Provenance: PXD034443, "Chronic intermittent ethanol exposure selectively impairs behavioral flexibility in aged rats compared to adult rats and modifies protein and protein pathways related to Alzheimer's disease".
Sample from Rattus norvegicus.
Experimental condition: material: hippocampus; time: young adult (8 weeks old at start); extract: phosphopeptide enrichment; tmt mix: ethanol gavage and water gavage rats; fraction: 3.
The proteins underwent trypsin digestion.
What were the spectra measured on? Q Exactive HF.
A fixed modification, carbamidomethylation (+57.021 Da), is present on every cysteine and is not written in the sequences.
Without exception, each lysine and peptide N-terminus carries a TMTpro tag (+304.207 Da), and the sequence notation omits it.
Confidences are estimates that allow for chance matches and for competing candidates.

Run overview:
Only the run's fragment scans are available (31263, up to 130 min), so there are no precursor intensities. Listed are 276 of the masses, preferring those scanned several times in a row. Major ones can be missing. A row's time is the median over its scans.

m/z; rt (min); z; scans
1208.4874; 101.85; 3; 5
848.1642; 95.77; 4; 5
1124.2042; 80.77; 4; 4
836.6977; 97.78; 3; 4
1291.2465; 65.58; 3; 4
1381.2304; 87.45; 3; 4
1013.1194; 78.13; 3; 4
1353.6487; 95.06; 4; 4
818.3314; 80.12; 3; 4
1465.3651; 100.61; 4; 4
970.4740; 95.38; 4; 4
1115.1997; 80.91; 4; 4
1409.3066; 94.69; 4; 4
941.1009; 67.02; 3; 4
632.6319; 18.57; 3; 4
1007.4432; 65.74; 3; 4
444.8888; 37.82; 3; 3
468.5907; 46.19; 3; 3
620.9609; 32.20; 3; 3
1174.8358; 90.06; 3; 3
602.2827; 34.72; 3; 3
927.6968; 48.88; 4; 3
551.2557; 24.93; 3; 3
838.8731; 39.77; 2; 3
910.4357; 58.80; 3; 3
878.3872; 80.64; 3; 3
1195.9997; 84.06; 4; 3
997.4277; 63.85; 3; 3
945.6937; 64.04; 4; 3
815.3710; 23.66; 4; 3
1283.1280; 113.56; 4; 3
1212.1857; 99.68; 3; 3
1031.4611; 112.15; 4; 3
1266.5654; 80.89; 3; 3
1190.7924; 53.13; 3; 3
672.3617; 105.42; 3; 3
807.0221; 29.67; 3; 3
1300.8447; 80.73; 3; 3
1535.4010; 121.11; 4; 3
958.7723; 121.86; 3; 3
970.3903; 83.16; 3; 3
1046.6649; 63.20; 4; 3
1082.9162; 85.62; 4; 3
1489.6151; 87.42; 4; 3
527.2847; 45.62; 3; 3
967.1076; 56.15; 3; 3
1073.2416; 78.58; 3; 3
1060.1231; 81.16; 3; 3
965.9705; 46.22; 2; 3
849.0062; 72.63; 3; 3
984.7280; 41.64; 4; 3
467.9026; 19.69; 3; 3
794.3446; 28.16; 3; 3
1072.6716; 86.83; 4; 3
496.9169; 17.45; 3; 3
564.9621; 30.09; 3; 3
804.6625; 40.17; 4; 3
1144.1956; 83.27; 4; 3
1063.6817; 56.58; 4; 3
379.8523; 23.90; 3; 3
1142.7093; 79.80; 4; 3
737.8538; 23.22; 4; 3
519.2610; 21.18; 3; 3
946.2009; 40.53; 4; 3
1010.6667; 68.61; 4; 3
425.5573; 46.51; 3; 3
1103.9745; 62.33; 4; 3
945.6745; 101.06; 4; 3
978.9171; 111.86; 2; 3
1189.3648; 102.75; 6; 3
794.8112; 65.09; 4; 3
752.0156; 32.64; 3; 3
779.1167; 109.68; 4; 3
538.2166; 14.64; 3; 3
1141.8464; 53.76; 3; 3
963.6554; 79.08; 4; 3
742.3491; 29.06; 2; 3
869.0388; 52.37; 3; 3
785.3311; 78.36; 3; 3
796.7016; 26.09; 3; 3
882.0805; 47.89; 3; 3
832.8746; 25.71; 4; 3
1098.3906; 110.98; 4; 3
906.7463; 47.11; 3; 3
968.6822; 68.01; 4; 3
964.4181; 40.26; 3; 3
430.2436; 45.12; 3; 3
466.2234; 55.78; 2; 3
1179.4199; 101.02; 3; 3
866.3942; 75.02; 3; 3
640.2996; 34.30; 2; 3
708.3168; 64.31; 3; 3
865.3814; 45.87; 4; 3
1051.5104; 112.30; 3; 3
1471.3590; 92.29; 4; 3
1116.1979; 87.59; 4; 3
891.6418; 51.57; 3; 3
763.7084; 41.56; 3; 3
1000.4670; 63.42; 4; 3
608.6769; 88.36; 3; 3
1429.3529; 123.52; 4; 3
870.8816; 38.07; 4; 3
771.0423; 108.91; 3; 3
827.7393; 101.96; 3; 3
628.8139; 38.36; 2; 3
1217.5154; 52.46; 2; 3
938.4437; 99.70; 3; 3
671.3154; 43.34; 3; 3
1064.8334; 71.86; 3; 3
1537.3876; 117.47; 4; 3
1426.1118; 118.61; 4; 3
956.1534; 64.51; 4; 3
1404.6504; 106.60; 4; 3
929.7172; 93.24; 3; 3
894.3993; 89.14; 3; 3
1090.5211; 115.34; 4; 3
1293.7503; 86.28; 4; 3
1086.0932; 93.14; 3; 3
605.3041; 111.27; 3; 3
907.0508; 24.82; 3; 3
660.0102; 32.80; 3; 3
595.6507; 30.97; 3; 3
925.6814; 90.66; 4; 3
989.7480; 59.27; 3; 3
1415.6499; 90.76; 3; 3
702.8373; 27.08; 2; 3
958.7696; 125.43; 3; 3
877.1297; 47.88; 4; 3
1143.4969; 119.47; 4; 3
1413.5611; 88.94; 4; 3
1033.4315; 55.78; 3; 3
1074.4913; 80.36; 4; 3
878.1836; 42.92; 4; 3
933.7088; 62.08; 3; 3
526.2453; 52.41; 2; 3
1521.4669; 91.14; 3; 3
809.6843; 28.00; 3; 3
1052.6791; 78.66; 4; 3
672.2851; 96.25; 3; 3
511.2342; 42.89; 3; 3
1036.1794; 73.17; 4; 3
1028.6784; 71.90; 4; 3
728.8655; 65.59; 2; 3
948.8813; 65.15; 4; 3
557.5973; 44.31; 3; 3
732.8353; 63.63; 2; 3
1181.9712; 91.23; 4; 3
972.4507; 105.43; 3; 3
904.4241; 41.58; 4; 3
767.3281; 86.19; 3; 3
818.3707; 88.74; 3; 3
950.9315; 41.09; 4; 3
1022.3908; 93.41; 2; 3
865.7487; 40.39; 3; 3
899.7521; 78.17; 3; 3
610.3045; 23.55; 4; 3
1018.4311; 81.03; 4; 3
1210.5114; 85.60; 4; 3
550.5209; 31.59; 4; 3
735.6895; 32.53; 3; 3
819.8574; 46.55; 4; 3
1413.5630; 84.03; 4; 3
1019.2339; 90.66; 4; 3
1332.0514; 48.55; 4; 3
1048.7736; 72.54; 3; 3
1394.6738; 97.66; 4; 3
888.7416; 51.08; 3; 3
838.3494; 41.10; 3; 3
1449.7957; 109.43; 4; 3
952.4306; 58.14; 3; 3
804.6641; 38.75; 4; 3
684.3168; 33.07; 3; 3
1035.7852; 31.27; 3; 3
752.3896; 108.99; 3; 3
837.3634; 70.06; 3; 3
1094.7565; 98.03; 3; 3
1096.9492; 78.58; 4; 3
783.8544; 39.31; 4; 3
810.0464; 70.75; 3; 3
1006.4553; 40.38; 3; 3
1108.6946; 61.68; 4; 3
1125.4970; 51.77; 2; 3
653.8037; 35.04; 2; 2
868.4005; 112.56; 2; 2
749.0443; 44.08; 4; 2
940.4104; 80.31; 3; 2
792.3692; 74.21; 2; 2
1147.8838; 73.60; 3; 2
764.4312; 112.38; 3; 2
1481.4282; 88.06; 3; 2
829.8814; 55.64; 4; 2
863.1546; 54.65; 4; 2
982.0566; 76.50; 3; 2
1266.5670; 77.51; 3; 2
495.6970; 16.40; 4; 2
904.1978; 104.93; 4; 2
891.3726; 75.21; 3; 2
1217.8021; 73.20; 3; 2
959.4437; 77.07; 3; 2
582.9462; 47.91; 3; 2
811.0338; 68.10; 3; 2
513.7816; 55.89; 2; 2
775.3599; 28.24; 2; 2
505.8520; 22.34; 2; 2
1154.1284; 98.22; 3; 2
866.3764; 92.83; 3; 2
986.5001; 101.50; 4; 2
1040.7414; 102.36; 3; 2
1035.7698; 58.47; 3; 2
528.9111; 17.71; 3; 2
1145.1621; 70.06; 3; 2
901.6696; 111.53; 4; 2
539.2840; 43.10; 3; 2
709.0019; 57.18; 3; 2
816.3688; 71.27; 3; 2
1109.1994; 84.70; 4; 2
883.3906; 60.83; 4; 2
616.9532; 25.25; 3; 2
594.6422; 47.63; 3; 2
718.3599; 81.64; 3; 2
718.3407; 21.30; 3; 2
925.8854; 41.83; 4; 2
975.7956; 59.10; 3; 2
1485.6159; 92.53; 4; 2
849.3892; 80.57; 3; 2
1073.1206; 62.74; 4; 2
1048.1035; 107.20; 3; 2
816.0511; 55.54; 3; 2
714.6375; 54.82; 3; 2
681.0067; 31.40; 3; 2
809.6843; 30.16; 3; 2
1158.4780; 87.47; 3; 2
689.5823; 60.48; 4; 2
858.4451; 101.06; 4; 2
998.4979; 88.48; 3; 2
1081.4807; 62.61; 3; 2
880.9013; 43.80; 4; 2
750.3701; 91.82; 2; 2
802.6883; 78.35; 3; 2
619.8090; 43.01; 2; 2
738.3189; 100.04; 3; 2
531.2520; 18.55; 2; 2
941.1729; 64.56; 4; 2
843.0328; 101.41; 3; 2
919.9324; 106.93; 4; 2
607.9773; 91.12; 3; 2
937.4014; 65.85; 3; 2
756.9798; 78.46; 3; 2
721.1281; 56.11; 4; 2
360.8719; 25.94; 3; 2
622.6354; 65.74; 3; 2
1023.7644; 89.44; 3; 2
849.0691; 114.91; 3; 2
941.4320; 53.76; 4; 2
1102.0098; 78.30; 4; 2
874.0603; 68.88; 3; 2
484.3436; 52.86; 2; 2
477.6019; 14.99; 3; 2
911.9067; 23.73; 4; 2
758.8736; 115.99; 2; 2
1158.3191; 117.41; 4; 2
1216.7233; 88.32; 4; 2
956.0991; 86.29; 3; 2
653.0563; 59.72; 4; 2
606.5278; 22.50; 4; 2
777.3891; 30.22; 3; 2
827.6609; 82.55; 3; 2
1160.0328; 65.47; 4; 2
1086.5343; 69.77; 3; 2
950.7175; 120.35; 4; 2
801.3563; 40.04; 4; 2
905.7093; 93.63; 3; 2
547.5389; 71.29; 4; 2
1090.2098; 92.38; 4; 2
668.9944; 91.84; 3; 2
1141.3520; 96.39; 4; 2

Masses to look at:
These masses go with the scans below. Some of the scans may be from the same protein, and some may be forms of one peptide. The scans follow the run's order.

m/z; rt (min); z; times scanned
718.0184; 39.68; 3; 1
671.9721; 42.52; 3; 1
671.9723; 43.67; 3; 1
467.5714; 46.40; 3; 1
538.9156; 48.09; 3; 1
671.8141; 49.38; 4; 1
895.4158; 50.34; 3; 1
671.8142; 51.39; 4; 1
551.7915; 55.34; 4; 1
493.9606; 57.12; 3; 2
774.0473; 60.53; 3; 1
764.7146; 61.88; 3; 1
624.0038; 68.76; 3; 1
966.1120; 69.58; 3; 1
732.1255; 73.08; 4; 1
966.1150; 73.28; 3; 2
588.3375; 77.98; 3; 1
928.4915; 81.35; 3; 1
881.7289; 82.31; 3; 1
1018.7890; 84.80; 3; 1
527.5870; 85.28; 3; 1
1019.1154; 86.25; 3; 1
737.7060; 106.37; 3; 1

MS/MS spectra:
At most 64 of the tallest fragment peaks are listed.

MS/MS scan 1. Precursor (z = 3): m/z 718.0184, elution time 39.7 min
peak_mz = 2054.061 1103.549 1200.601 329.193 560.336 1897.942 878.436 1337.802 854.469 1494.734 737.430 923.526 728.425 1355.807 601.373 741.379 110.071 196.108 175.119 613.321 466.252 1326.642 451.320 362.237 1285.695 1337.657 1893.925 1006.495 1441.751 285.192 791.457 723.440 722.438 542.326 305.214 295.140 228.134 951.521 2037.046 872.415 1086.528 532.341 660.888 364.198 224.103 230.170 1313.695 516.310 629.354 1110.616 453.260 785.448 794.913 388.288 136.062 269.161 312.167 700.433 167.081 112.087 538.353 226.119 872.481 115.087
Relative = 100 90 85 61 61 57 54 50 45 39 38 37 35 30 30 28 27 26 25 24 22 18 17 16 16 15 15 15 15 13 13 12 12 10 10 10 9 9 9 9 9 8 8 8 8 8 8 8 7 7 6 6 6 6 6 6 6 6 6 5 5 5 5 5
Assigned peaks: 110.071: imm H, 112.087: imm R-NH3, 175.119: y1+, 226.119: int. PQ, 305.214: tag ion, 312.167: y3-NH3+, 329.193: y3+, 362.237: b1+, 466.252: y4+, 532.341: a3+, 542.326: b3-H2O+, 560.336: b3+, 613.321: y5+, 700.433: a5+, 728.425: b5+, 741.379: y6+, 785.448: b6+, 794.913: b13-H3PO4++, 854.469: b7-H3PO4+, 878.436: y7+, 951.521: b8-H3PO4+, 1006.495: y8+, 1086.528: y9-NH3+, 1103.549: y9+, 1200.601: y10+, 1313.695: b11-H3PO4+, 1326.642: y12-H3PO4+, 1441.751: b12-H3PO4+, 1494.734: y14-H3PO4+
Call: GPTPAGS(+79.97)PPQHQFHPGR
ID confidence: very high
Source protein: Terminal nucleotidyltransferase 4A (Tent4a, D3ZSY1)

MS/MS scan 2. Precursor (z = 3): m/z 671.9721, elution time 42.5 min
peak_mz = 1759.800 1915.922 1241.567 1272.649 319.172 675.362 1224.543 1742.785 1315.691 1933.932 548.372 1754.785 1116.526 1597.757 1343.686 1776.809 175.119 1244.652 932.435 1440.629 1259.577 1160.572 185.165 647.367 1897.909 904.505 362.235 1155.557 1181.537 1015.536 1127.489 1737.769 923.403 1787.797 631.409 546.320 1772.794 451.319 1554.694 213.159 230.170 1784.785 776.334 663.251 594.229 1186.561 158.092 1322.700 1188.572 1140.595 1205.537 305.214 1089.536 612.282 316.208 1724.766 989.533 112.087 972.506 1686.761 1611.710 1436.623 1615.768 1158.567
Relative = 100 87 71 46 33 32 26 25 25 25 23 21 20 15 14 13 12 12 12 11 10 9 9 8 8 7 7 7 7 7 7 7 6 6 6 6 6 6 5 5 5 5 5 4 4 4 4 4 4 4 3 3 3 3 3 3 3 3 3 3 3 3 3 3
Assigned peaks: 112.087: imm R-NH3, 158.092: y1-NH3+, 175.119: y1+, 305.214: tag ion, 319.172: y3+, 362.235: b1+, 546.320: b3+, 594.229: y5+, 647.367: a4+, 663.251: y6-H3PO4+, 675.362: b4+, 776.334: y7-H3PO4+, 932.435: y8-H3PO4+, 1140.595: b8+, 1241.567: y11-H3PO4+, 1322.700: b10-H3PO4+, 1554.694: y14-H3PO4+, 1597.757: b12-H3PO4+
Call: GPSEPPDRLS(+79.97)CDGSR
ID confidence: very high
Source protein: Gamma-aminobutyric acid type B receptor subunit 1 (Gabbr1, Q9Z0U4)

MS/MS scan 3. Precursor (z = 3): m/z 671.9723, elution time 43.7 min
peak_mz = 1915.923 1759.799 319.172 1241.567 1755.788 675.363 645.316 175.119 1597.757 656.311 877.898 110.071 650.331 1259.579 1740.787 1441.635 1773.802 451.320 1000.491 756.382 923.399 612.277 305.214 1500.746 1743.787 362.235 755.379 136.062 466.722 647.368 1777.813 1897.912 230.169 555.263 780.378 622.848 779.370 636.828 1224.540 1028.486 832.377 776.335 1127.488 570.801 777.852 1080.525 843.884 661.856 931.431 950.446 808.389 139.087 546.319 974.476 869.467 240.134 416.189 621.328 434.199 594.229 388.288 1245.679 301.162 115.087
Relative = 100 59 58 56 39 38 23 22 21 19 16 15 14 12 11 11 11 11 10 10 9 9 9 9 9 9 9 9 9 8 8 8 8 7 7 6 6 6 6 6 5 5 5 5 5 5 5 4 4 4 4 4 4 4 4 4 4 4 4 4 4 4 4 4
The same precursor as scan 2. The peaks in common include scan 2's b1+, b3+, b4+, y1+, y3+ and y5+.
Assigned peaks: 175.119: y1+, 301.162: y3-H2O+, 305.214: tag ion, 319.172: y3+, 362.235: b1+, 416.189: y4-H2O+, 434.199: y4+, 466.722: y8-H3PO4++, 546.319: b3+, 570.801: b8++, 594.229: y5+, 647.368: a4+, 661.856: b10-H3PO4++, 675.363: b4+, 776.335: y7-H3PO4+, 777.852: y14-H3PO4++, 869.467: b6+, 1241.567: y11-H3PO4+, 1597.757: b12-H3PO4+
Call: GPSEPPDRLS(+79.97)CDGSR
ID confidence: very high
Source protein: Gamma-aminobutyric acid type B receptor subunit 1 (Gabbr1, Q9Z0U4)

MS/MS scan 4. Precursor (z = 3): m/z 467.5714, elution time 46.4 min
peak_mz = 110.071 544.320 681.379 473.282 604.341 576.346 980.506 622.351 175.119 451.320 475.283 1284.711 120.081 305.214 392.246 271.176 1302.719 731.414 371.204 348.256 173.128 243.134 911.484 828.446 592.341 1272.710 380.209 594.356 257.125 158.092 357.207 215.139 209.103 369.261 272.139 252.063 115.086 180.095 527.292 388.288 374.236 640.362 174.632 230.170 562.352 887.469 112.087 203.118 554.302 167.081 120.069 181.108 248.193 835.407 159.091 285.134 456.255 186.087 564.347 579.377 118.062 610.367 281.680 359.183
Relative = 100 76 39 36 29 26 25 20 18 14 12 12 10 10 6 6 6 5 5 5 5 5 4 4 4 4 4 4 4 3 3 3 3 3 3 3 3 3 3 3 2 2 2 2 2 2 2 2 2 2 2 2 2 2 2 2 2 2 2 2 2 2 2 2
Assigned peaks: 110.071: imm H, 112.087: imm R-NH3, 120.081: imm F, 158.092: y1-NH3+, 175.119: y1+, 181.108: int. HA-CO, 186.087: int. GQ, 209.103: int. HA, 257.125: int. AGQ, 271.176: y2-NH3+, 285.134: int. FH, 305.214: tag ion, 380.209: b4-H3PO4++, 392.246: b1+, 456.255: y4-NH3+, 473.282: y4+, 475.283: b2-H3PO4+, 527.292: y5-NH3+, 544.320: y5+, 622.351: b3-H3PO4+, 681.379: y6+, 828.446: y7+, 887.469: b6-H3PO4+, 911.484: y8-H3PO4+
Call: ST(+79.97)FHAGQLR
ID confidence: moderate
Other candidates: S(+79.97)TFHAGQLR (very low)
Same sequence; the site is what is uncertain.
Source protein: Serine/threonine-protein kinase MARK2 (Mark2, O08679)

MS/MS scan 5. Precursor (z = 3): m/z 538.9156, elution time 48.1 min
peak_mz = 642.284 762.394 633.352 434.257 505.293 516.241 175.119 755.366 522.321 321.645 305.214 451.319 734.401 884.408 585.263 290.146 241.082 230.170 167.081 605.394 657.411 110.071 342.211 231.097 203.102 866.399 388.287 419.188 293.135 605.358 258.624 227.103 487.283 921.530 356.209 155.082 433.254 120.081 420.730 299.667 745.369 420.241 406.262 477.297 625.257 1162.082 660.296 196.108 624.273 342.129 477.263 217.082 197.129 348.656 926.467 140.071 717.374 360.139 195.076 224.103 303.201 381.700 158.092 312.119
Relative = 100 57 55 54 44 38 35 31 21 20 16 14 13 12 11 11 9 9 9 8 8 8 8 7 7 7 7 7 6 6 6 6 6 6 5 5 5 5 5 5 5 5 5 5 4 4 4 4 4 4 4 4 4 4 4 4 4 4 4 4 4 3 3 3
Assigned peaks: 158.092: y1-NH3+, 175.119: y1+, 227.103: int. PE, 258.624: y4++, 290.146: y2+, 293.135: y5-H3PO4++, 305.214: tag ion, 321.645: y6-H3PO4++, 342.129: int. PED, 406.262: a1+, 419.188: y3+, 434.257: b1+, 477.297: a2+, 487.283: b2-H2O+, 505.293: b2+, 516.241: y4+, 585.263: y5-H3PO4+, 605.358: a3+, 633.352: b3+, 642.284: y6-H3PO4+, 734.401: a4+, 745.369: b4-NH3+, 755.366: y7-H3PO4+, 762.394: b4+, 884.408: y8-H3PO4+
Call: EAQELGS(+79.97)PEDR
ID confidence: very high
Source protein: Rho guanine nucleotide exchange factor 2 (Arhgef2, Q5FVC2)

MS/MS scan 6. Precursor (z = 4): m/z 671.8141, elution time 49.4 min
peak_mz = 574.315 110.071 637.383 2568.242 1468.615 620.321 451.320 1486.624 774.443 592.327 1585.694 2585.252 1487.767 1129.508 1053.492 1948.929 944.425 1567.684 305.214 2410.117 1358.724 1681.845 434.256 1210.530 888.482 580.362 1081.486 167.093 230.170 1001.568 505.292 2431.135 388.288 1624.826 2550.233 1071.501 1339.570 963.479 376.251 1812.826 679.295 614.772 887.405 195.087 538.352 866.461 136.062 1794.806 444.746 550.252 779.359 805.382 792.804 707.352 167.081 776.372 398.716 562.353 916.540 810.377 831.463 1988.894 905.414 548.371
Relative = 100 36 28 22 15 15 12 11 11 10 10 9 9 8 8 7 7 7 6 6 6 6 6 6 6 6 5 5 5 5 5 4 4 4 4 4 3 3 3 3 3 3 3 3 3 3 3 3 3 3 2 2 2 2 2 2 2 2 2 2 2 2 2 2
Assigned peaks: 110.071: imm H, 167.093: int. GH-CO, 195.087: int. GH, 305.214: tag ion, 376.251: b1+, 444.746: y6++, 451.320: y1+, 505.292: b2+, 550.252: b8-H3PO4++, 562.353: y2-H2O+, 580.362: y2+, 592.327: a3+, 614.772: b9-H3PO4++, 620.321: b3+, 637.383: y3+, 679.295: b10-H3PO4++, 707.352: b4+, 774.443: y4+, 776.372: b5-H3PO4+, 792.804: b11++, 831.463: y5+, 888.482: y6+, 905.414: b6-H3PO4+, 1001.568: y7+, 1358.724: y10+, 1486.624: b11-H3PO4+, 1487.767: y11+, 1585.694: b12-H3PO4+, 1624.826: y12+, 1681.845: y13+, 1812.826: b15-H3PO4+
Call: AEDSS(+79.97)EGHEEEVLGGHGEK
ID confidence: high
Source protein: Receptor-type tyrosine-protein phosphatase-like N (Ptprn, Q63259)

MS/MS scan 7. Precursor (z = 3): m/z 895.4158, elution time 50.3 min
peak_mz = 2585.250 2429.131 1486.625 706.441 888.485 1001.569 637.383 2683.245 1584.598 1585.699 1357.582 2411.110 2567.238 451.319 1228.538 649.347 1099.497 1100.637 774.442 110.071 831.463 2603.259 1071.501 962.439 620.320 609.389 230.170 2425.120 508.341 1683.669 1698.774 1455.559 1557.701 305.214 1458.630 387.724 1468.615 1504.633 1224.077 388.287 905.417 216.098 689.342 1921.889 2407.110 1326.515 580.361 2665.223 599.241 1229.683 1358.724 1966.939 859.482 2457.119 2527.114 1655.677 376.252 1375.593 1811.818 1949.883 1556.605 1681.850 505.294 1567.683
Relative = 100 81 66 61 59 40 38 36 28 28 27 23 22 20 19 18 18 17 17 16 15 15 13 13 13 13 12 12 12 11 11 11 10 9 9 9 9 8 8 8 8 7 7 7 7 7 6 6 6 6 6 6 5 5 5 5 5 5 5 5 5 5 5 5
Same neutral mass as scan 6, in a different charge state. A modification may sit on another residue here, which would move the fragments between the two sites. Recurring here: that scan's y2+, y3+, y4+, y5+, y6+, y7+, y10+ and y13+.
Assigned peaks: 110.071: imm H, 305.214: tag ion, 376.252: b1+, 387.724: y4++, 451.319: y1+, 505.294: b2+, 580.361: y2+, 599.241: b8++, 620.320: b3+, 637.383: y3+, 689.342: b4-H3PO4+, 774.442: y4+, 831.463: y5+, 888.485: y6+, 905.417: b6-H3PO4+, 962.439: b7-H3PO4+, 1001.569: y7+, 1099.497: b8-H3PO4+, 1100.637: y8+, 1228.538: b9-H3PO4+, 1229.683: y9+, 1326.515: b9+, 1357.582: b10-H3PO4+, 1358.724: y10+, 1455.559: b10+, 1486.625: b11-H3PO4+, 1556.605: a11+, 1584.598: b11+, 1585.699: b12-H3PO4+, 1655.677: a12+, 1681.850: y13+, 1683.669: b12+, 1698.774: b13-H3PO4+, 1949.883: b16-H3PO4+, 1966.939: y16-H3PO4+
Call: AEDS(+79.97)SEGHEEEVLGGHGEK
ID confidence: moderate
Other candidates: AEDSS(+79.97)EGHEEEVLGGHGEK (very low)
Same sequence; the site is what is uncertain.
Source protein: Receptor-type tyrosine-protein phosphatase-like N (Ptprn, Q63259)

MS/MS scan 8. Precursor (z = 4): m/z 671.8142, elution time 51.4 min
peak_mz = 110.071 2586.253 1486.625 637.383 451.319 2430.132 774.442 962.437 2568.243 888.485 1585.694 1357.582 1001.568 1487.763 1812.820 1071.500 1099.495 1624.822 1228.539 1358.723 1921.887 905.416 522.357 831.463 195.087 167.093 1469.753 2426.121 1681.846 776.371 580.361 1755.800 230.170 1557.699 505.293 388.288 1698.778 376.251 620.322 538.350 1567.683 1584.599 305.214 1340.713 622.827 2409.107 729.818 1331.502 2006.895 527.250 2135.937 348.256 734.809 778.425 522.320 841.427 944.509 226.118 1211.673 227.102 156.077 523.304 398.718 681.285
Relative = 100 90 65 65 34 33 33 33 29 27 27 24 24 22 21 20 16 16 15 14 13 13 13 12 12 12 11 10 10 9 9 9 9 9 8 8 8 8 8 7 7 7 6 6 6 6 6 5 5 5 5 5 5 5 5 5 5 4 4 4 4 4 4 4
The same precursor as scan 6, but 2 min later. A modification may sit on another residue here, which would move the fragments between the two sites. The peaks in common include scan 6's y4+, y5+, y6+, y7+, y10+, y11+, y12+ and y13+.
Assigned peaks: 110.071: imm H, 167.093: int. GH-CO, 195.087: int. GH, 305.214: tag ion, 348.256: a1+, 376.251: b1+, 451.319: y1+, 505.293: b2+, 580.361: y2+, 620.322: b3+, 637.383: y3+, 774.442: y4+, 776.371: b5-H3PO4+, 831.463: y5+, 841.427: y13++, 888.485: y6+, 905.416: b6-H3PO4+, 962.437: b7-H3PO4+, 1001.568: y7+, 1099.495: b8-H3PO4+, 1211.673: y9-H2O+, 1228.539: b9-H3PO4+, 1340.713: y10-H2O+, 1357.582: b10-H3PO4+, 1358.723: y10+, 1469.753: y11-H2O+, 1486.625: b11-H3PO4+, 1487.763: y11+, 1584.599: b11+, 1585.694: b12-H3PO4+, 1624.822: y12+, 1681.846: y13+, 1698.778: b13-H3PO4+, 1755.800: b14-H3PO4+, 1812.820: b15-H3PO4+, 2006.895: b17-H3PO4+, 2135.937: b18-H3PO4+
Call: AEDS(+79.97)SEGHEEEVLGGHGEK
ID confidence: moderate
Other candidates: AEDSS(+79.97)EGHEEEVLGGHGEK (very low)
Same sequence; the site is what is uncertain.
Source protein: Receptor-type tyrosine-protein phosphatase-like N (Ptprn, Q63259)

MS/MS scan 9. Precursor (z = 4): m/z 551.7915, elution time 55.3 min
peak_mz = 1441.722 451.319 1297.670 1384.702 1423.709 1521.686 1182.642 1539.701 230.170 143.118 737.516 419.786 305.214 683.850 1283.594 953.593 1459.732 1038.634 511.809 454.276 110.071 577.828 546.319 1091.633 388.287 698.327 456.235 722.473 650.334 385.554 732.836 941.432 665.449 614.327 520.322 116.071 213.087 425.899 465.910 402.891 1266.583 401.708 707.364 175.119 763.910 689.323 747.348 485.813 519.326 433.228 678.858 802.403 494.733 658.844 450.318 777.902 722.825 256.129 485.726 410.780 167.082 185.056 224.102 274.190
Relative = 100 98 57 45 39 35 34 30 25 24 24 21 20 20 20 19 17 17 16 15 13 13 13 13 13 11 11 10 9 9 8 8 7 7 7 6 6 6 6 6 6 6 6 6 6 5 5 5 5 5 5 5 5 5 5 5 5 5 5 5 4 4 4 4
Assigned peaks: 305.214: tag ion, 410.780: b2-H2O++, 419.786: b2++, 451.319: y1+, 511.809: b4-H3PO4++, 665.449: y3+, 689.323: b6-H2O++, 698.327: b6++, 722.473: y4+, 732.836: b7-H2O++, 737.516: b1+, 777.902: b9-H3PO4++, 953.593: b3+, 1182.642: b5-H3PO4+, 1297.670: b6-H3PO4+, 1384.702: b7-H3PO4+, 1441.722: b8-H3PO4+, 1521.686: b8-H2O+, 1539.701: b8+
Call: KTDS(+79.97)CDSGITK
ID confidence: very high
Source protein: Voltage-gated delayed rectifier potassium channel KCNH1 (Kcnh1, Q63472) (or a close relative)

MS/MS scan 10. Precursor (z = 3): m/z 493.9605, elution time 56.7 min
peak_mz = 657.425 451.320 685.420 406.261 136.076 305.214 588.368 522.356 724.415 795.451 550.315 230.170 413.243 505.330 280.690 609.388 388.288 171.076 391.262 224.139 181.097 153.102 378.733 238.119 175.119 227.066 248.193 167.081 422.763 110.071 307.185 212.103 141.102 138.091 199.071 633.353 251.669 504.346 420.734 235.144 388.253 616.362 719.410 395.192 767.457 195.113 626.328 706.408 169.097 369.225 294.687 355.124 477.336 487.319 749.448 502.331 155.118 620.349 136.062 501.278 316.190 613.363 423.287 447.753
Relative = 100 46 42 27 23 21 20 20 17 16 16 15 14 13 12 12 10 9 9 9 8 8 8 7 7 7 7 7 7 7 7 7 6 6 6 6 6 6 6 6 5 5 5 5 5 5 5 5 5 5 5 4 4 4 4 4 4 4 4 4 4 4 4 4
Assigned peaks: none
Call: unidentified

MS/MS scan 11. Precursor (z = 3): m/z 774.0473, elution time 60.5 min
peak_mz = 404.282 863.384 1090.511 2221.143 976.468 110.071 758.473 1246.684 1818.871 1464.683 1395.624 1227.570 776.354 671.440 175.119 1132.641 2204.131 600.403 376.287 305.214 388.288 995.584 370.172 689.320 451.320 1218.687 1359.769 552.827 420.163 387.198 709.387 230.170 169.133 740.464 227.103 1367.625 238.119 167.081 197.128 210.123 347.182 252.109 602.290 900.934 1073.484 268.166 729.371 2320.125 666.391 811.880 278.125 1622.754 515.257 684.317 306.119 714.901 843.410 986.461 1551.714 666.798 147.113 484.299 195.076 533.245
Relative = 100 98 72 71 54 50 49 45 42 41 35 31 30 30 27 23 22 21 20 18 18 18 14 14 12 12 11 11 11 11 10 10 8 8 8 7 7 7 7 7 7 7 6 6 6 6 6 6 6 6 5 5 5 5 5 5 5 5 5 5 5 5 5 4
Assigned peaks: 110.071: imm H, 169.133: int. PV-CO, 175.119: y1+, 197.128: int. PV, 252.109: int. HN, 268.166: int. PVA, 305.214: tag ion, 370.172: y3-NH3+, 376.287: a1+, 387.198: y3+, 404.282: b1+, 515.257: y5+, 600.403: b3+, 602.290: y6+, 671.440: b4+, 684.317: y14-H3PO4++, 689.320: y7+, 729.371: b11++, 740.464: b5-H2O+, 758.473: b5+, 776.354: y8+, 811.880: y17-H3PO4++, 863.384: y9+, 976.468: y10+, 995.584: b8-H3PO4+, 1073.484: y11-NH3+, 1090.511: y11+, 1132.641: b9-H3PO4+, 1227.570: y12+, 1246.684: b10-H3PO4+, 1359.769: b11-H3PO4+, 1367.625: y14-H3PO4+, 1464.683: y15-H3PO4+, 1551.714: y16-H3PO4+, 1622.754: y17-H3PO4+, 1818.871: y19-H3PO4+, 2320.125: parent+
Call: VPVASPS(+79.97)AHNISSSSGAPDR
ID confidence: very high
Source protein: Serine/threonine-protein kinase MARK2 (Mark2, O08679)

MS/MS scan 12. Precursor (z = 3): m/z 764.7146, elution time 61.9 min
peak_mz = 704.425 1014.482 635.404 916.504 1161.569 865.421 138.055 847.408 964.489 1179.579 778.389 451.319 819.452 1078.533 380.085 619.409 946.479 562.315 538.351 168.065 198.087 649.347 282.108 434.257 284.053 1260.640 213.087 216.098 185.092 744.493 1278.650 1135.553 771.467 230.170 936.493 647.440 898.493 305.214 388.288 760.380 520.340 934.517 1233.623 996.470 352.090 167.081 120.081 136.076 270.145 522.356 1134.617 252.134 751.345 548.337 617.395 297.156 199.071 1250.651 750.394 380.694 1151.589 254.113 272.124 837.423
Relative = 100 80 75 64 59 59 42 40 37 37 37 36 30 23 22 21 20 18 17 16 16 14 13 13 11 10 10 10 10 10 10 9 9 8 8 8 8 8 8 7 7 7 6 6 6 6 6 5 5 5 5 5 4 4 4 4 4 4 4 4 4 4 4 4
Assigned peaks: 167.081: int. PS-H2O, 185.092: int. PS, 198.087: int. QS-H2O, 213.087: int. PD, 216.098: int. QS, 305.214: tag ion, 352.090: int. S(+79.97)PS, 380.085: int. PDS(+79.97), 434.257: b1+, 451.319: y1+, 520.340: y2-H2O+, 538.351: y2+, 562.315: b2+, 617.395: y3-H2O+, 635.404: y3+, 649.347: b3+, 704.425: y4-H3PO4+, 750.394: a4+, 760.380: b4-H2O+, 778.389: b4+, 819.452: y5-H3PO4+, 837.423: a5+, 847.408: b5-H2O+, 865.421: b5+, 916.504: y6-H3PO4+, 936.493: a6+, 946.479: b6-H2O+, 964.489: b6+, 996.470: y6-H2O+, 1014.482: y6+, 1078.533: b7+, 1151.589: a8+, 1161.569: b8-H2O+, 1179.579: b8+, 1250.651: a9+, 1260.640: b9-H2O+, 1278.650: b9+
Call: EQSESVNTVPDS(+79.97)PSK
ID confidence: very high
Source protein: BRCA1-associated protein (Brap, A6J1D1)

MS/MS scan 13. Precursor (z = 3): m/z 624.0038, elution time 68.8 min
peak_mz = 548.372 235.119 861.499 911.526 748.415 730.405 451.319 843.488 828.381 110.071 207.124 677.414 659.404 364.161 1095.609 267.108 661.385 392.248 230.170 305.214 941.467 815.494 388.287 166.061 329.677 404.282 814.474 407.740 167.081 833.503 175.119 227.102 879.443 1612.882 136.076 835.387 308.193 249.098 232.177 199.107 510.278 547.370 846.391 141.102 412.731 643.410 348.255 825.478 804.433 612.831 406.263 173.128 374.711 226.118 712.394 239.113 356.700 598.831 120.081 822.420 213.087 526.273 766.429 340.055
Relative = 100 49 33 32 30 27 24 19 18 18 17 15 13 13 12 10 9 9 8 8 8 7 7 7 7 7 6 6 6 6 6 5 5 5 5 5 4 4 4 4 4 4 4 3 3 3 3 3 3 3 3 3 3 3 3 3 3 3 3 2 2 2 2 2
Assigned peaks: 110.071: imm H, 199.107: int. EP-CO, 207.124: int. PH-CO, 227.102: int. EP, 235.119: int. PH, 239.113: int. HE-CO, 249.098: int. HE-H2O, 267.108: int. HE, 305.214: tag ion, 364.161: int. PHE, 392.248: b1+, 407.740: y4++, 451.319: y1+, 548.372: y2+, 612.831: b9-H3PO4++, 659.404: y3-H2O+, 661.385: b4-H3PO4+, 677.414: y3+, 748.415: b5-H3PO4+, 814.474: y4+, 828.381: b5-H2O+, 846.391: b5+, 861.499: b6-H3PO4+, 911.526: y5+, 941.467: b6-H2O+, 1095.609: b8-H3PO4+
Call: SS(+79.97)SLSIPHEPK
ID confidence: low
Other candidates: SSS(+79.97)LSIPHEPK (low)
Same sequence; the site is what is uncertain.
Source protein: SH3 and multiple ankyrin repeat domains protein 3 (Shank3, Q9JLU4)

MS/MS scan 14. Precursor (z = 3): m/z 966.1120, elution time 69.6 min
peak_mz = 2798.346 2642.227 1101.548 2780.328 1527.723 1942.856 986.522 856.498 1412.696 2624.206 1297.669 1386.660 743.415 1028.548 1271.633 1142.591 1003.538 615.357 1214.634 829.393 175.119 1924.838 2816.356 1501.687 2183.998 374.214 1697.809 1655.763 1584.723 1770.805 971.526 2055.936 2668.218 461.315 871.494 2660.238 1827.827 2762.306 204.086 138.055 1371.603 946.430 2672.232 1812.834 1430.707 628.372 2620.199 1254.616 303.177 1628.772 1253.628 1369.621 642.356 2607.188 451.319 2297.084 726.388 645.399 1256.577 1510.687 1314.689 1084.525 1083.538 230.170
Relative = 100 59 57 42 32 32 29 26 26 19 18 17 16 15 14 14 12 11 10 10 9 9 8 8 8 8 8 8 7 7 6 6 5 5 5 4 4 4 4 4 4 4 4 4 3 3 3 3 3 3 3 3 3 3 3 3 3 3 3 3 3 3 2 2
Assigned peaks: 175.119: y1+, 303.177: y2+, 374.214: y3+, 461.315: b1+, 615.357: y5+, 628.372: b3-NH3+, 645.399: b3+, 726.388: y6-NH3+, 743.415: y6+, 856.498: y7+, 871.494: b5+, 971.526: y8+, 986.522: b6+, 1028.548: y9+, 1083.538: b7-H2O+, 1084.525: b7-NH3+, 1101.548: b7+, 1142.591: y10+, 1214.634: b8+, 1253.628: y11-H2O+, 1254.616: y11-NH3+, 1271.633: y11+, 1297.669: b9-H3PO4+, 1369.621: y12-NH3+, 1386.660: y12+, 1412.696: b10-H3PO4+, 1501.687: y13+, 1527.723: b11-H3PO4+, 1584.723: y14-H3PO4+, 1697.809: y15-H3PO4+, 1770.805: b13-H3PO4+, 1812.834: y16-H3PO4+, 1827.827: b14-H3PO4+, 1942.856: b15-H3PO4+, 2055.936: b16-H3PO4+, 2183.998: b17-H3PO4+, 2297.084: b18-H3PO4+
Call: RPSPEDDLT(+79.97)DDENGDIQLQAQR
ID confidence: very high
Source protein: E3 ubiquitin-protein ligase (Nedd4, A6KEM7)

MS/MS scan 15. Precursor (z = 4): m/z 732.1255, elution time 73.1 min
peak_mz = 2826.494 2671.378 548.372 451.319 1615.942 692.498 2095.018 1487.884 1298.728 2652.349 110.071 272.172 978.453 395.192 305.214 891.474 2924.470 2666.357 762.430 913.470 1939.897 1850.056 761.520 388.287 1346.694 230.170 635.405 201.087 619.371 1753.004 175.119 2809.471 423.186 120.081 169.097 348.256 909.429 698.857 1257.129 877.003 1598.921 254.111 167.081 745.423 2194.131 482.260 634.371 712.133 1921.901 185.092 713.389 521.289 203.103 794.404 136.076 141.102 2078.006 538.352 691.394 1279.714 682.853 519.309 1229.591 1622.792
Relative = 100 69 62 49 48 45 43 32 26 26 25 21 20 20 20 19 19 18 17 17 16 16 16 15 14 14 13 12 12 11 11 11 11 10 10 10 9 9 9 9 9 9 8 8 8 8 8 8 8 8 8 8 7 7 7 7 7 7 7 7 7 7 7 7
Assigned peaks: 110.071: imm H, 305.214: tag ion, 451.319: y1+, 521.289: b2+, 634.371: b3+, 794.404: b4+, 877.003: y12++, 909.429: b5+, 978.453: b6-H3PO4+, 1487.884: y10+, 1598.921: y11-NH3+, 1615.942: y11+, 1753.004: y12+, 1850.056: y13+, 2194.131: y16-H3PO4+
Call: ESLCDS(+79.97)PHQNLSRPLLENK
ID confidence: very high
Source protein: U2 snRNP-associated SURP motif-containing protein (U2surp, A0A8I5ZXP5)

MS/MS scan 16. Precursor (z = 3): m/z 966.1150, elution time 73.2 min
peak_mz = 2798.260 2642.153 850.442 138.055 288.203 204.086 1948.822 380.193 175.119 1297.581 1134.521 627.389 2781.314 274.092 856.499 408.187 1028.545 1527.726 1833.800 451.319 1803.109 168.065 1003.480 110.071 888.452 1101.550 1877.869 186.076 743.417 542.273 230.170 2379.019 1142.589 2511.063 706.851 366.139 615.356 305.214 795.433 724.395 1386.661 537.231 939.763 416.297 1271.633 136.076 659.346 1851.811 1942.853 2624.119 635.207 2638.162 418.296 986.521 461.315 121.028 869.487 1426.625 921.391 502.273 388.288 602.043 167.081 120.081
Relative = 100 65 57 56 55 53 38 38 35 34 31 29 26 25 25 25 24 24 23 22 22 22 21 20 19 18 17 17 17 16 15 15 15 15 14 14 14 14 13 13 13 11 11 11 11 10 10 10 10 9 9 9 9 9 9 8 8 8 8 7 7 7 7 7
The same precursor as scan 14, but 4 min later. Recurring here: scan 14's y1+, y5+, y6+, y7+, y9+, y10+, y11+ and y12+.
Assigned peaks: 175.119: y1+, 305.214: tag ion, 461.315: b1+, 502.273: y4+, 542.273: b7-H2O++, 615.356: y5+, 627.389: b3-H2O+, 706.851: b10-H3PO4++, 743.417: y6+, 856.499: y7+, 986.521: b6+, 1028.545: y9+, 1101.550: b7+, 1142.589: y10+, 1271.633: y11+, 1297.581: b20++, 1386.661: y12+, 1527.726: b11-H3PO4+, 1942.853: b15-H3PO4+
Call: RPSPEDDLT(+79.97)DDENGDIQLQAQR
ID confidence: high
Other candidates: RPS(+79.97)PEDDLTDDENGDIQLQAQR (very low)
Same sequence; the site is what is uncertain.
Source protein: E3 ubiquitin-protein ligase (Nedd4, A6KEM7)

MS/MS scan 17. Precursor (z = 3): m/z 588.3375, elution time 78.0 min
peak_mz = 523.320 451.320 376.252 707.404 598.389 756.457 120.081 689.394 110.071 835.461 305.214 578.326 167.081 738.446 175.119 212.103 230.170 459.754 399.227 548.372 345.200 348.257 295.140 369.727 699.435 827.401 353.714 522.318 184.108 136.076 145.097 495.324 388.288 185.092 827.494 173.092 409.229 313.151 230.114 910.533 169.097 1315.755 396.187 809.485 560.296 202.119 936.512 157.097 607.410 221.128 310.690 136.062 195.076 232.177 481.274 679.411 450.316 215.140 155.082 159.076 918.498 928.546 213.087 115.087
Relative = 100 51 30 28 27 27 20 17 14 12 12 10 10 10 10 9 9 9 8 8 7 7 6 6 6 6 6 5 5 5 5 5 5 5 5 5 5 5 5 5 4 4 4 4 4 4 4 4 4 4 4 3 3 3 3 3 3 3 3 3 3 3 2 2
Assigned peaks: 120.081: imm F, 145.097: int. TA-CO, 155.082: int. TA-H2O, 157.097: int. PS-CO, 159.076: int. GT, 167.081: int. PS-H2O, 173.092: int. TA, 185.092: int. PS, 202.119: int. QT-CO, 212.103: int. QT-H2O, 230.114: int. QT, 295.140: int. PSQ-H2O, 305.214: tag ion, 313.151: int. PSQ, 348.257: a1+, 369.727: y4-H2O++, 376.252: b1+, 451.320: y1+, 495.324: a2+, 523.320: b2+, 598.389: y2+, 679.411: a4+, 689.394: b4-H2O+, 699.435: y3+, 707.404: b4+, 738.446: y4-H2O+, 756.457: y4+, 809.485: y5-H2O+, 827.494: y5+, 835.461: b5+, 910.533: y6-H2O+, 918.498: b6-H2O+, 928.546: y6+, 936.512: b6+
Call: AFPSQTAGTFK
ID confidence: very high
Source protein: BAR/IMD domain-containing adapter protein 2 (Baiap2, Q6GMN2)

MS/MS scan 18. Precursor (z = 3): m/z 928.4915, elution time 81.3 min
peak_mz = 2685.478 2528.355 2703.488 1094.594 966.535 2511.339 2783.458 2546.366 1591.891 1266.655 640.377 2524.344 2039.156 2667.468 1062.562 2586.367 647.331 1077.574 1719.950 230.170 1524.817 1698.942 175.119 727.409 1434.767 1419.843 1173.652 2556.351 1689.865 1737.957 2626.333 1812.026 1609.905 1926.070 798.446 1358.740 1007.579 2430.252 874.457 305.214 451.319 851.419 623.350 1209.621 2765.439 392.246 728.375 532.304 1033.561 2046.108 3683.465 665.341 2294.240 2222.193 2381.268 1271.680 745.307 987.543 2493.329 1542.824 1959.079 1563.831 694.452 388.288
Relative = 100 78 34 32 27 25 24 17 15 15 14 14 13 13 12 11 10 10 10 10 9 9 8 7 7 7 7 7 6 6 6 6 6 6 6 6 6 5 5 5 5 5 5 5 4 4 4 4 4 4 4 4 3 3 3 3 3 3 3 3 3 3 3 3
Assigned peaks: 175.119: y1+, 305.214: tag ion, 392.246: b1+, 532.304: b3-H3PO4+, 623.350: y6-NH3+, 640.377: y6+, 647.331: b4-H3PO4+, 727.409: y7+, 745.307: b4+, 798.446: y8+, 874.457: b6-H3PO4+, 966.535: y10+, 987.543: b7-H3PO4+, 1094.594: y11+, 1209.621: y12+, 1419.843: b8-H3PO4+, 1591.891: b10-H3PO4+, 1689.865: b10+, 1698.942: y14+, 1719.950: b11-H3PO4+, 1812.026: y15+, 1926.070: y16+, 1959.079: b14-H3PO4+, 2039.156: y17+, 2046.108: b15-H3PO4+, 2294.240: y20-H3PO4+, 2783.458: parent+
Call: SAS(+79.97)DINLKGDQPAASPGPTLR
ID confidence: high
Source protein: SH3 and multiple ankyrin repeat domains protein 3 (Shank3, Q9JLU4)

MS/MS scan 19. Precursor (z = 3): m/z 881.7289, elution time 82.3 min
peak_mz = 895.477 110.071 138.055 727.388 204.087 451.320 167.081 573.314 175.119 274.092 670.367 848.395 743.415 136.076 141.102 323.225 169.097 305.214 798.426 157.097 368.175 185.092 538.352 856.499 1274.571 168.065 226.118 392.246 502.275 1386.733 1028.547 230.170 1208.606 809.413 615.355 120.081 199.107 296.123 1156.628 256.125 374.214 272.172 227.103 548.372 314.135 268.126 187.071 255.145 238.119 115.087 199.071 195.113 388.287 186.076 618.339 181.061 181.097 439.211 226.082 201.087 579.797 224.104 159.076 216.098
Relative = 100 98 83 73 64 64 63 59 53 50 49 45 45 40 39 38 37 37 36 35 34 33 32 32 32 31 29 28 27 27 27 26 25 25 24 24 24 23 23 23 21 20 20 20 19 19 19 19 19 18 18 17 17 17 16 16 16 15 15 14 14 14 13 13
Compared with scan 14, the neutral mass is about 253.15 Da lighter. Shared peaks include scan 14's y1+, y3+, y5+, y6+, y7+ and y9+. Shifted by that mass: that scan's b3+ to 392.246 (b1+ here), b5+ to 618.339 (b3+ here), b7+ to 848.395 (b5+ here).
Assigned peaks: 175.119: y1+, 305.214: tag ion, 374.214: y3+, 392.246: b1+, 502.275: y4+, 615.355: y5+, 618.339: b3+, 743.415: y6+, 848.395: b5+, 856.499: y7+, 1028.547: y9+, 1274.571: b9-H3PO4+
Call: SPEDDLT(+79.97)DDENGDIQLQAQR
ID confidence: very high
Source protein: E3 ubiquitin-protein ligase (Nedd4, A6KEM7)

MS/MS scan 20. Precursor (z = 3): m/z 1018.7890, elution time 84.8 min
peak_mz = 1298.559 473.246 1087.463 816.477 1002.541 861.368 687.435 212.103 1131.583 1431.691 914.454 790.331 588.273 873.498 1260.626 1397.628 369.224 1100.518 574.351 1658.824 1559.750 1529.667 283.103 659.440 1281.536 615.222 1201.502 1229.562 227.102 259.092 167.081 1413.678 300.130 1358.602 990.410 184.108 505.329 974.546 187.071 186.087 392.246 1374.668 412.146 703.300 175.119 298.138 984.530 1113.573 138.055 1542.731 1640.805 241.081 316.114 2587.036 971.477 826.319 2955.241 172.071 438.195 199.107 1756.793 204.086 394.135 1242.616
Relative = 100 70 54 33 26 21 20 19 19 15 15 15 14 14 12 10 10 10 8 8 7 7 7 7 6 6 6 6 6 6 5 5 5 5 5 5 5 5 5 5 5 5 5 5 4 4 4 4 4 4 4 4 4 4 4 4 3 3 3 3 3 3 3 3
Assigned peaks: 172.071: int. NG, 175.119: y1+, 184.108: int. PN-CO, 186.087: int. GQ, 187.071: int. EG, 199.107: int. PE-CO, 212.103: int. PN, 227.102: int. PE, 241.081: int. EE-H2O, 259.092: int. EE, 298.138: int. PEA, 300.130: int. NGQ, 316.114: int. EGE, 392.246: b1+, 438.195: int. PNPE, 473.246: y4+, 505.329: b2+, 574.351: b3-H3PO4+, 588.273: y5+, 615.222: int. PEASDD, 687.435: b4-H3PO4+, 703.300: y6+, 790.331: y7+, 816.477: b5-H3PO4+, 861.368: y8+, 873.498: b6-H3PO4+, 914.454: b5+, 971.477: b6+, 990.410: y9+, 1002.541: b7-H3PO4+, 1087.463: y10+, 1100.518: b7+, 1131.583: b8-H3PO4+, 1201.502: y11+, 1229.562: b8+, 1260.626: b9-H3PO4+, 1281.536: y12-NH3+, 1298.559: y12+, 1358.602: b9+, 1374.668: b10-H3PO4+, 1397.628: y13+, 1431.691: b11-H3PO4+, 1529.667: b11+, 1559.750: b12-H3PO4+, 1658.824: b13-H3PO4+, 1756.793: b13+
Call: SLS(+79.97)LEGEEENGQVPNPEASDDPNSR
ID confidence: very high
Source protein: Eukaryotic translation initiation factor 2D (Eif2d, Q5PPG7)

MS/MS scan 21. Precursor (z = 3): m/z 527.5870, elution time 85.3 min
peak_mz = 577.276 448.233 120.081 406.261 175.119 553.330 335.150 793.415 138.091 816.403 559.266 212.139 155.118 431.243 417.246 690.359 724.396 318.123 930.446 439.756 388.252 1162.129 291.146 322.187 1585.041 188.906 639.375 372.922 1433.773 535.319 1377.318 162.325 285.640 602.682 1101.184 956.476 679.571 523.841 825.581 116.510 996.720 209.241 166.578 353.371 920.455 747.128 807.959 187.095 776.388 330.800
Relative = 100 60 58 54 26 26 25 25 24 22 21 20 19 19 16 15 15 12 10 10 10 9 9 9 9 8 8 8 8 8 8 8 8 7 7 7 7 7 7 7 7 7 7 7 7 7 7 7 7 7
Assigned peaks: 120.081: imm F, 175.119: y1+, 318.123: y2-NH3+, 335.150: y2+, 406.261: b1+, 448.233: y3+, 535.319: b2-H2O+, 553.330: b2+, 559.266: y4-H2O+, 577.276: y4+, 639.375: a3+, 690.359: y5+, 724.396: b4+, 793.415: b5-H3PO4+, 816.403: y7-H3PO4+, 930.446: y8-H3PO4+
Call: TFNGS(+79.97)IELCR
ID confidence: very high
Source protein: Rho guanine nucleotide exchange factor 2 (Arhgef2, Q5FVC2)

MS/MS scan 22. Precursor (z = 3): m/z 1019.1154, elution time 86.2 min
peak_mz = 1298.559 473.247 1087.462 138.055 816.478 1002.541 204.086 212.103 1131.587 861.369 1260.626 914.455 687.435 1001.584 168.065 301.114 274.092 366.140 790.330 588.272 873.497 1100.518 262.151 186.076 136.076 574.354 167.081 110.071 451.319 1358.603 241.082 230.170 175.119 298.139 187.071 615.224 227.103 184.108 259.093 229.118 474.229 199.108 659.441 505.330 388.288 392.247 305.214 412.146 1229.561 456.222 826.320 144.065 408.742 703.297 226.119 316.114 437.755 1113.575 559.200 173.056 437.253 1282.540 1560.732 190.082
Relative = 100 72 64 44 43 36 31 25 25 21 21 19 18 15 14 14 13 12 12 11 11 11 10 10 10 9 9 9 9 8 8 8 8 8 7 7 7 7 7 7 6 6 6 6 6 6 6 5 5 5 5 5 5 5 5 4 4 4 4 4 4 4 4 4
Relative to scan 20, this peptide measures about 0.98 Da heavier. The peaks in common include that scan's y1+, y4+, y5+, y6+, y7+, y8+, y10+ and y12+.
Assigned peaks: 173.056: int. N(+0.98)G, 175.119: y1+, 184.108: int. PN-CO, 187.071: int. EG, 199.108: int. PE-CO, 212.103: int. PN, 227.103: int. PE, 241.082: int. EE-H2O, 259.093: int. EE, 262.151: y2+, 298.139: int. PEA, 301.114: int. N(+0.98)GQ, 305.214: tag ion, 316.114: int. EGE, 392.247: b1+, 456.222: y4-NH3+, 473.247: y4+, 505.330: b2+, 574.354: b3-H3PO4+, 588.272: y5+, 615.224: int. PEASDD, 687.435: b4-H3PO4+, 703.297: y6+, 790.330: y7+, 816.478: b5-H3PO4+, 861.369: y8+, 873.497: b6-H3PO4+, 914.455: b5+, 1002.541: b7-H3PO4+, 1087.462: y10+, 1100.518: b7+, 1131.587: b8-H3PO4+, 1229.561: b8+, 1260.626: b9-H3PO4+, 1298.559: y12+, 1358.603: b9+, 1560.732: b12-H3PO4+
Call: SLS(+79.97)LEGEEEN(+0.98)GQVPNPEASDDPNSR
ID confidence: moderate
Other candidates: SLS(+79.97)LEGEEENGQ(+0.98)VPNPEASDDPNSR (very low)
Source protein: Eukaryotic translation initiation factor 2D (Eif2d, Q5PPG7)

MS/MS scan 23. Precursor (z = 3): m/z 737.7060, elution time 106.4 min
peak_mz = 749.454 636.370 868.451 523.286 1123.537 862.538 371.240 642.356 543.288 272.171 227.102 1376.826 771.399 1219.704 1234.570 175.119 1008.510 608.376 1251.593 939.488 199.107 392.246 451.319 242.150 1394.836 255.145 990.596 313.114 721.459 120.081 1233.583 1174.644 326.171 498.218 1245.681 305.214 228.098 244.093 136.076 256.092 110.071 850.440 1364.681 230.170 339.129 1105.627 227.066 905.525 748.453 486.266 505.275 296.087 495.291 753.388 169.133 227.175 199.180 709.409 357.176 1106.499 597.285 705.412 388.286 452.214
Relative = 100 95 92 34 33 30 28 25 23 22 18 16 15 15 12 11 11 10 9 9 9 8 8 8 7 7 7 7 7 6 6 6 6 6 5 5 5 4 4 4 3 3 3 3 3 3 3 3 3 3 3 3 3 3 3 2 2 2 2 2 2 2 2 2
Assigned peaks: 175.119: y1+, 199.107: int. PE-CO, 199.180: int. II-CO, 227.102: int. PE, 227.175: int. II, 242.150: int. LQ, 244.093: int. QD, 255.145: y2-NH3+, 272.171: y2+, 305.214: tag ion, 326.171: int. PEV, 357.176: int. LQD, 371.240: y3+, 392.246: b1+, 486.266: y4+, 495.291: a2+, 498.218: int. PEVGD, 505.275: b2-H2O+, 523.286: b2+, 543.288: y5+, 597.285: int. PEVGDV, 608.376: a3+, 636.370: b3+, 642.356: y6+, 721.459: a4+, 749.454: b4+, 753.388: y7-H2O+, 771.399: y7+, 850.440: y8-H2O+, 862.538: b5+, 868.451: y8+, 939.488: y9+, 990.596: b6+, 1008.510: y10-H3PO4+, 1105.627: b7+, 1123.537: y11-H3PO4+, 1174.644: b8-H3PO4+, 1245.681: b9-H3PO4+, 1251.593: y12-H3PO4+, 1364.681: y13-H3PO4+
Call: SMIILQDS(+79.97)APEVGDVPR
ID confidence: very high
Source protein: SH3 and multiple ankyrin repeat domains protein 3 (Shank3, Q9JLU4)

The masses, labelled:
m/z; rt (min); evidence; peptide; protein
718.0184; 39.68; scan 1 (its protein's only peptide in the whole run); GPTPAGS(+79.97)PPQHQFHPGR; Tent4a (rests on one peptide)
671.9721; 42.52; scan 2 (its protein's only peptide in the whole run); GPSEPPDRLS(+79.97)CDGSR; Gabbr1 (rests on one peptide)
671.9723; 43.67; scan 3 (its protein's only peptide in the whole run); GPSEPPDRLS(+79.97)CDGSR; Gabbr1 (rests on one peptide)
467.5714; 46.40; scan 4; ST(+79.97)FHAGQLR (site uncertain); Mark2
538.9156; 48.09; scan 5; EAQELGS(+79.97)PEDR; Arhgef2
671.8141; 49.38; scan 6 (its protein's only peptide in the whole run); AEDSS(+79.97)EGHEEEVLGGHGEK; Ptprn (rests on one peptide)
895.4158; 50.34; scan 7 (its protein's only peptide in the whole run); AEDS(+79.97)SEGHEEEVLGGHGEK (site uncertain); Ptprn (rests on one peptide)
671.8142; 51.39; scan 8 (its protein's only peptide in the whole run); AEDS(+79.97)SEGHEEEVLGGHGEK (site uncertain); Ptprn (rests on one peptide)
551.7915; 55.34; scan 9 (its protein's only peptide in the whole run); KTDS(+79.97)CDSGITK; Kcnh1 (or a close relative) (rests on one peptide)
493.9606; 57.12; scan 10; no label; -
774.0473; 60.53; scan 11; VPVASPS(+79.97)AHNISSSSGAPDR; Mark2
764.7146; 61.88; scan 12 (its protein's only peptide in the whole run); EQSESVNTVPDS(+79.97)PSK; Brap (rests on one peptide)
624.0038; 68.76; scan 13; SS(+79.97)SLSIPHEPK (site uncertain); Shank3
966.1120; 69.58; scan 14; RPSPEDDLT(+79.97)DDENGDIQLQAQR; Nedd4
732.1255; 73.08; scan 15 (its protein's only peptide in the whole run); ESLCDS(+79.97)PHQNLSRPLLENK; U2surp (rests on one peptide)
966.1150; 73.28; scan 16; RPSPEDDLT(+79.97)DDENGDIQLQAQR (site uncertain); Nedd4
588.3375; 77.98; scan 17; AFPSQTAGTFK; Baiap2
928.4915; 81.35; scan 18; SAS(+79.97)DINLKGDQPAASPGPTLR; Shank3
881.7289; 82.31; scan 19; SPEDDLT(+79.97)DDENGDIQLQAQR; Nedd4
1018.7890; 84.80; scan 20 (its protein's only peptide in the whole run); SLS(+79.97)LEGEEENGQVPNPEASDDPNSR; Eif2d (rests on one peptide)
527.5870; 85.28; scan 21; TFNGS(+79.97)IELCR; Arhgef2
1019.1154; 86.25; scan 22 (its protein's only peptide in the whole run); SLS(+79.97)LEGEEEN(+0.98)GQVPNPEASDDPNSR (uncertain); Eif2d (rests on one peptide)
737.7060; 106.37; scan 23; SMIILQDS(+79.97)APEVGDVPR; Shank3

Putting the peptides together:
- Scans 4 and 11: 2 peptides of Serine/threonine-protein kinase MARK2 (Mark2, O08679). These scans cover residues 508-527 and 538-546 of its 722 residues.
- Scans 5 and 21: 2 peptides of Rho guanine nucleotide exchange factor 2 (Arhgef2, Q5FVC2). These scans cover residues 706-715 and 925-935 of its 985 residues.
- Scans 13, 18 and 23: 3 peptides of SH3 and multiple ankyrin repeat domains protein 3 (Shank3, Q9JLU4). These scans cover residues 373-393, 891-907 and 1621-1631 of its 1740 residues.
- Scans 14, 16 and 19: 2 peptides of E3 ubiquitin-protein ligase (Nedd4, A6KEM7). These scans cover residues 279-300 of its 889 residues.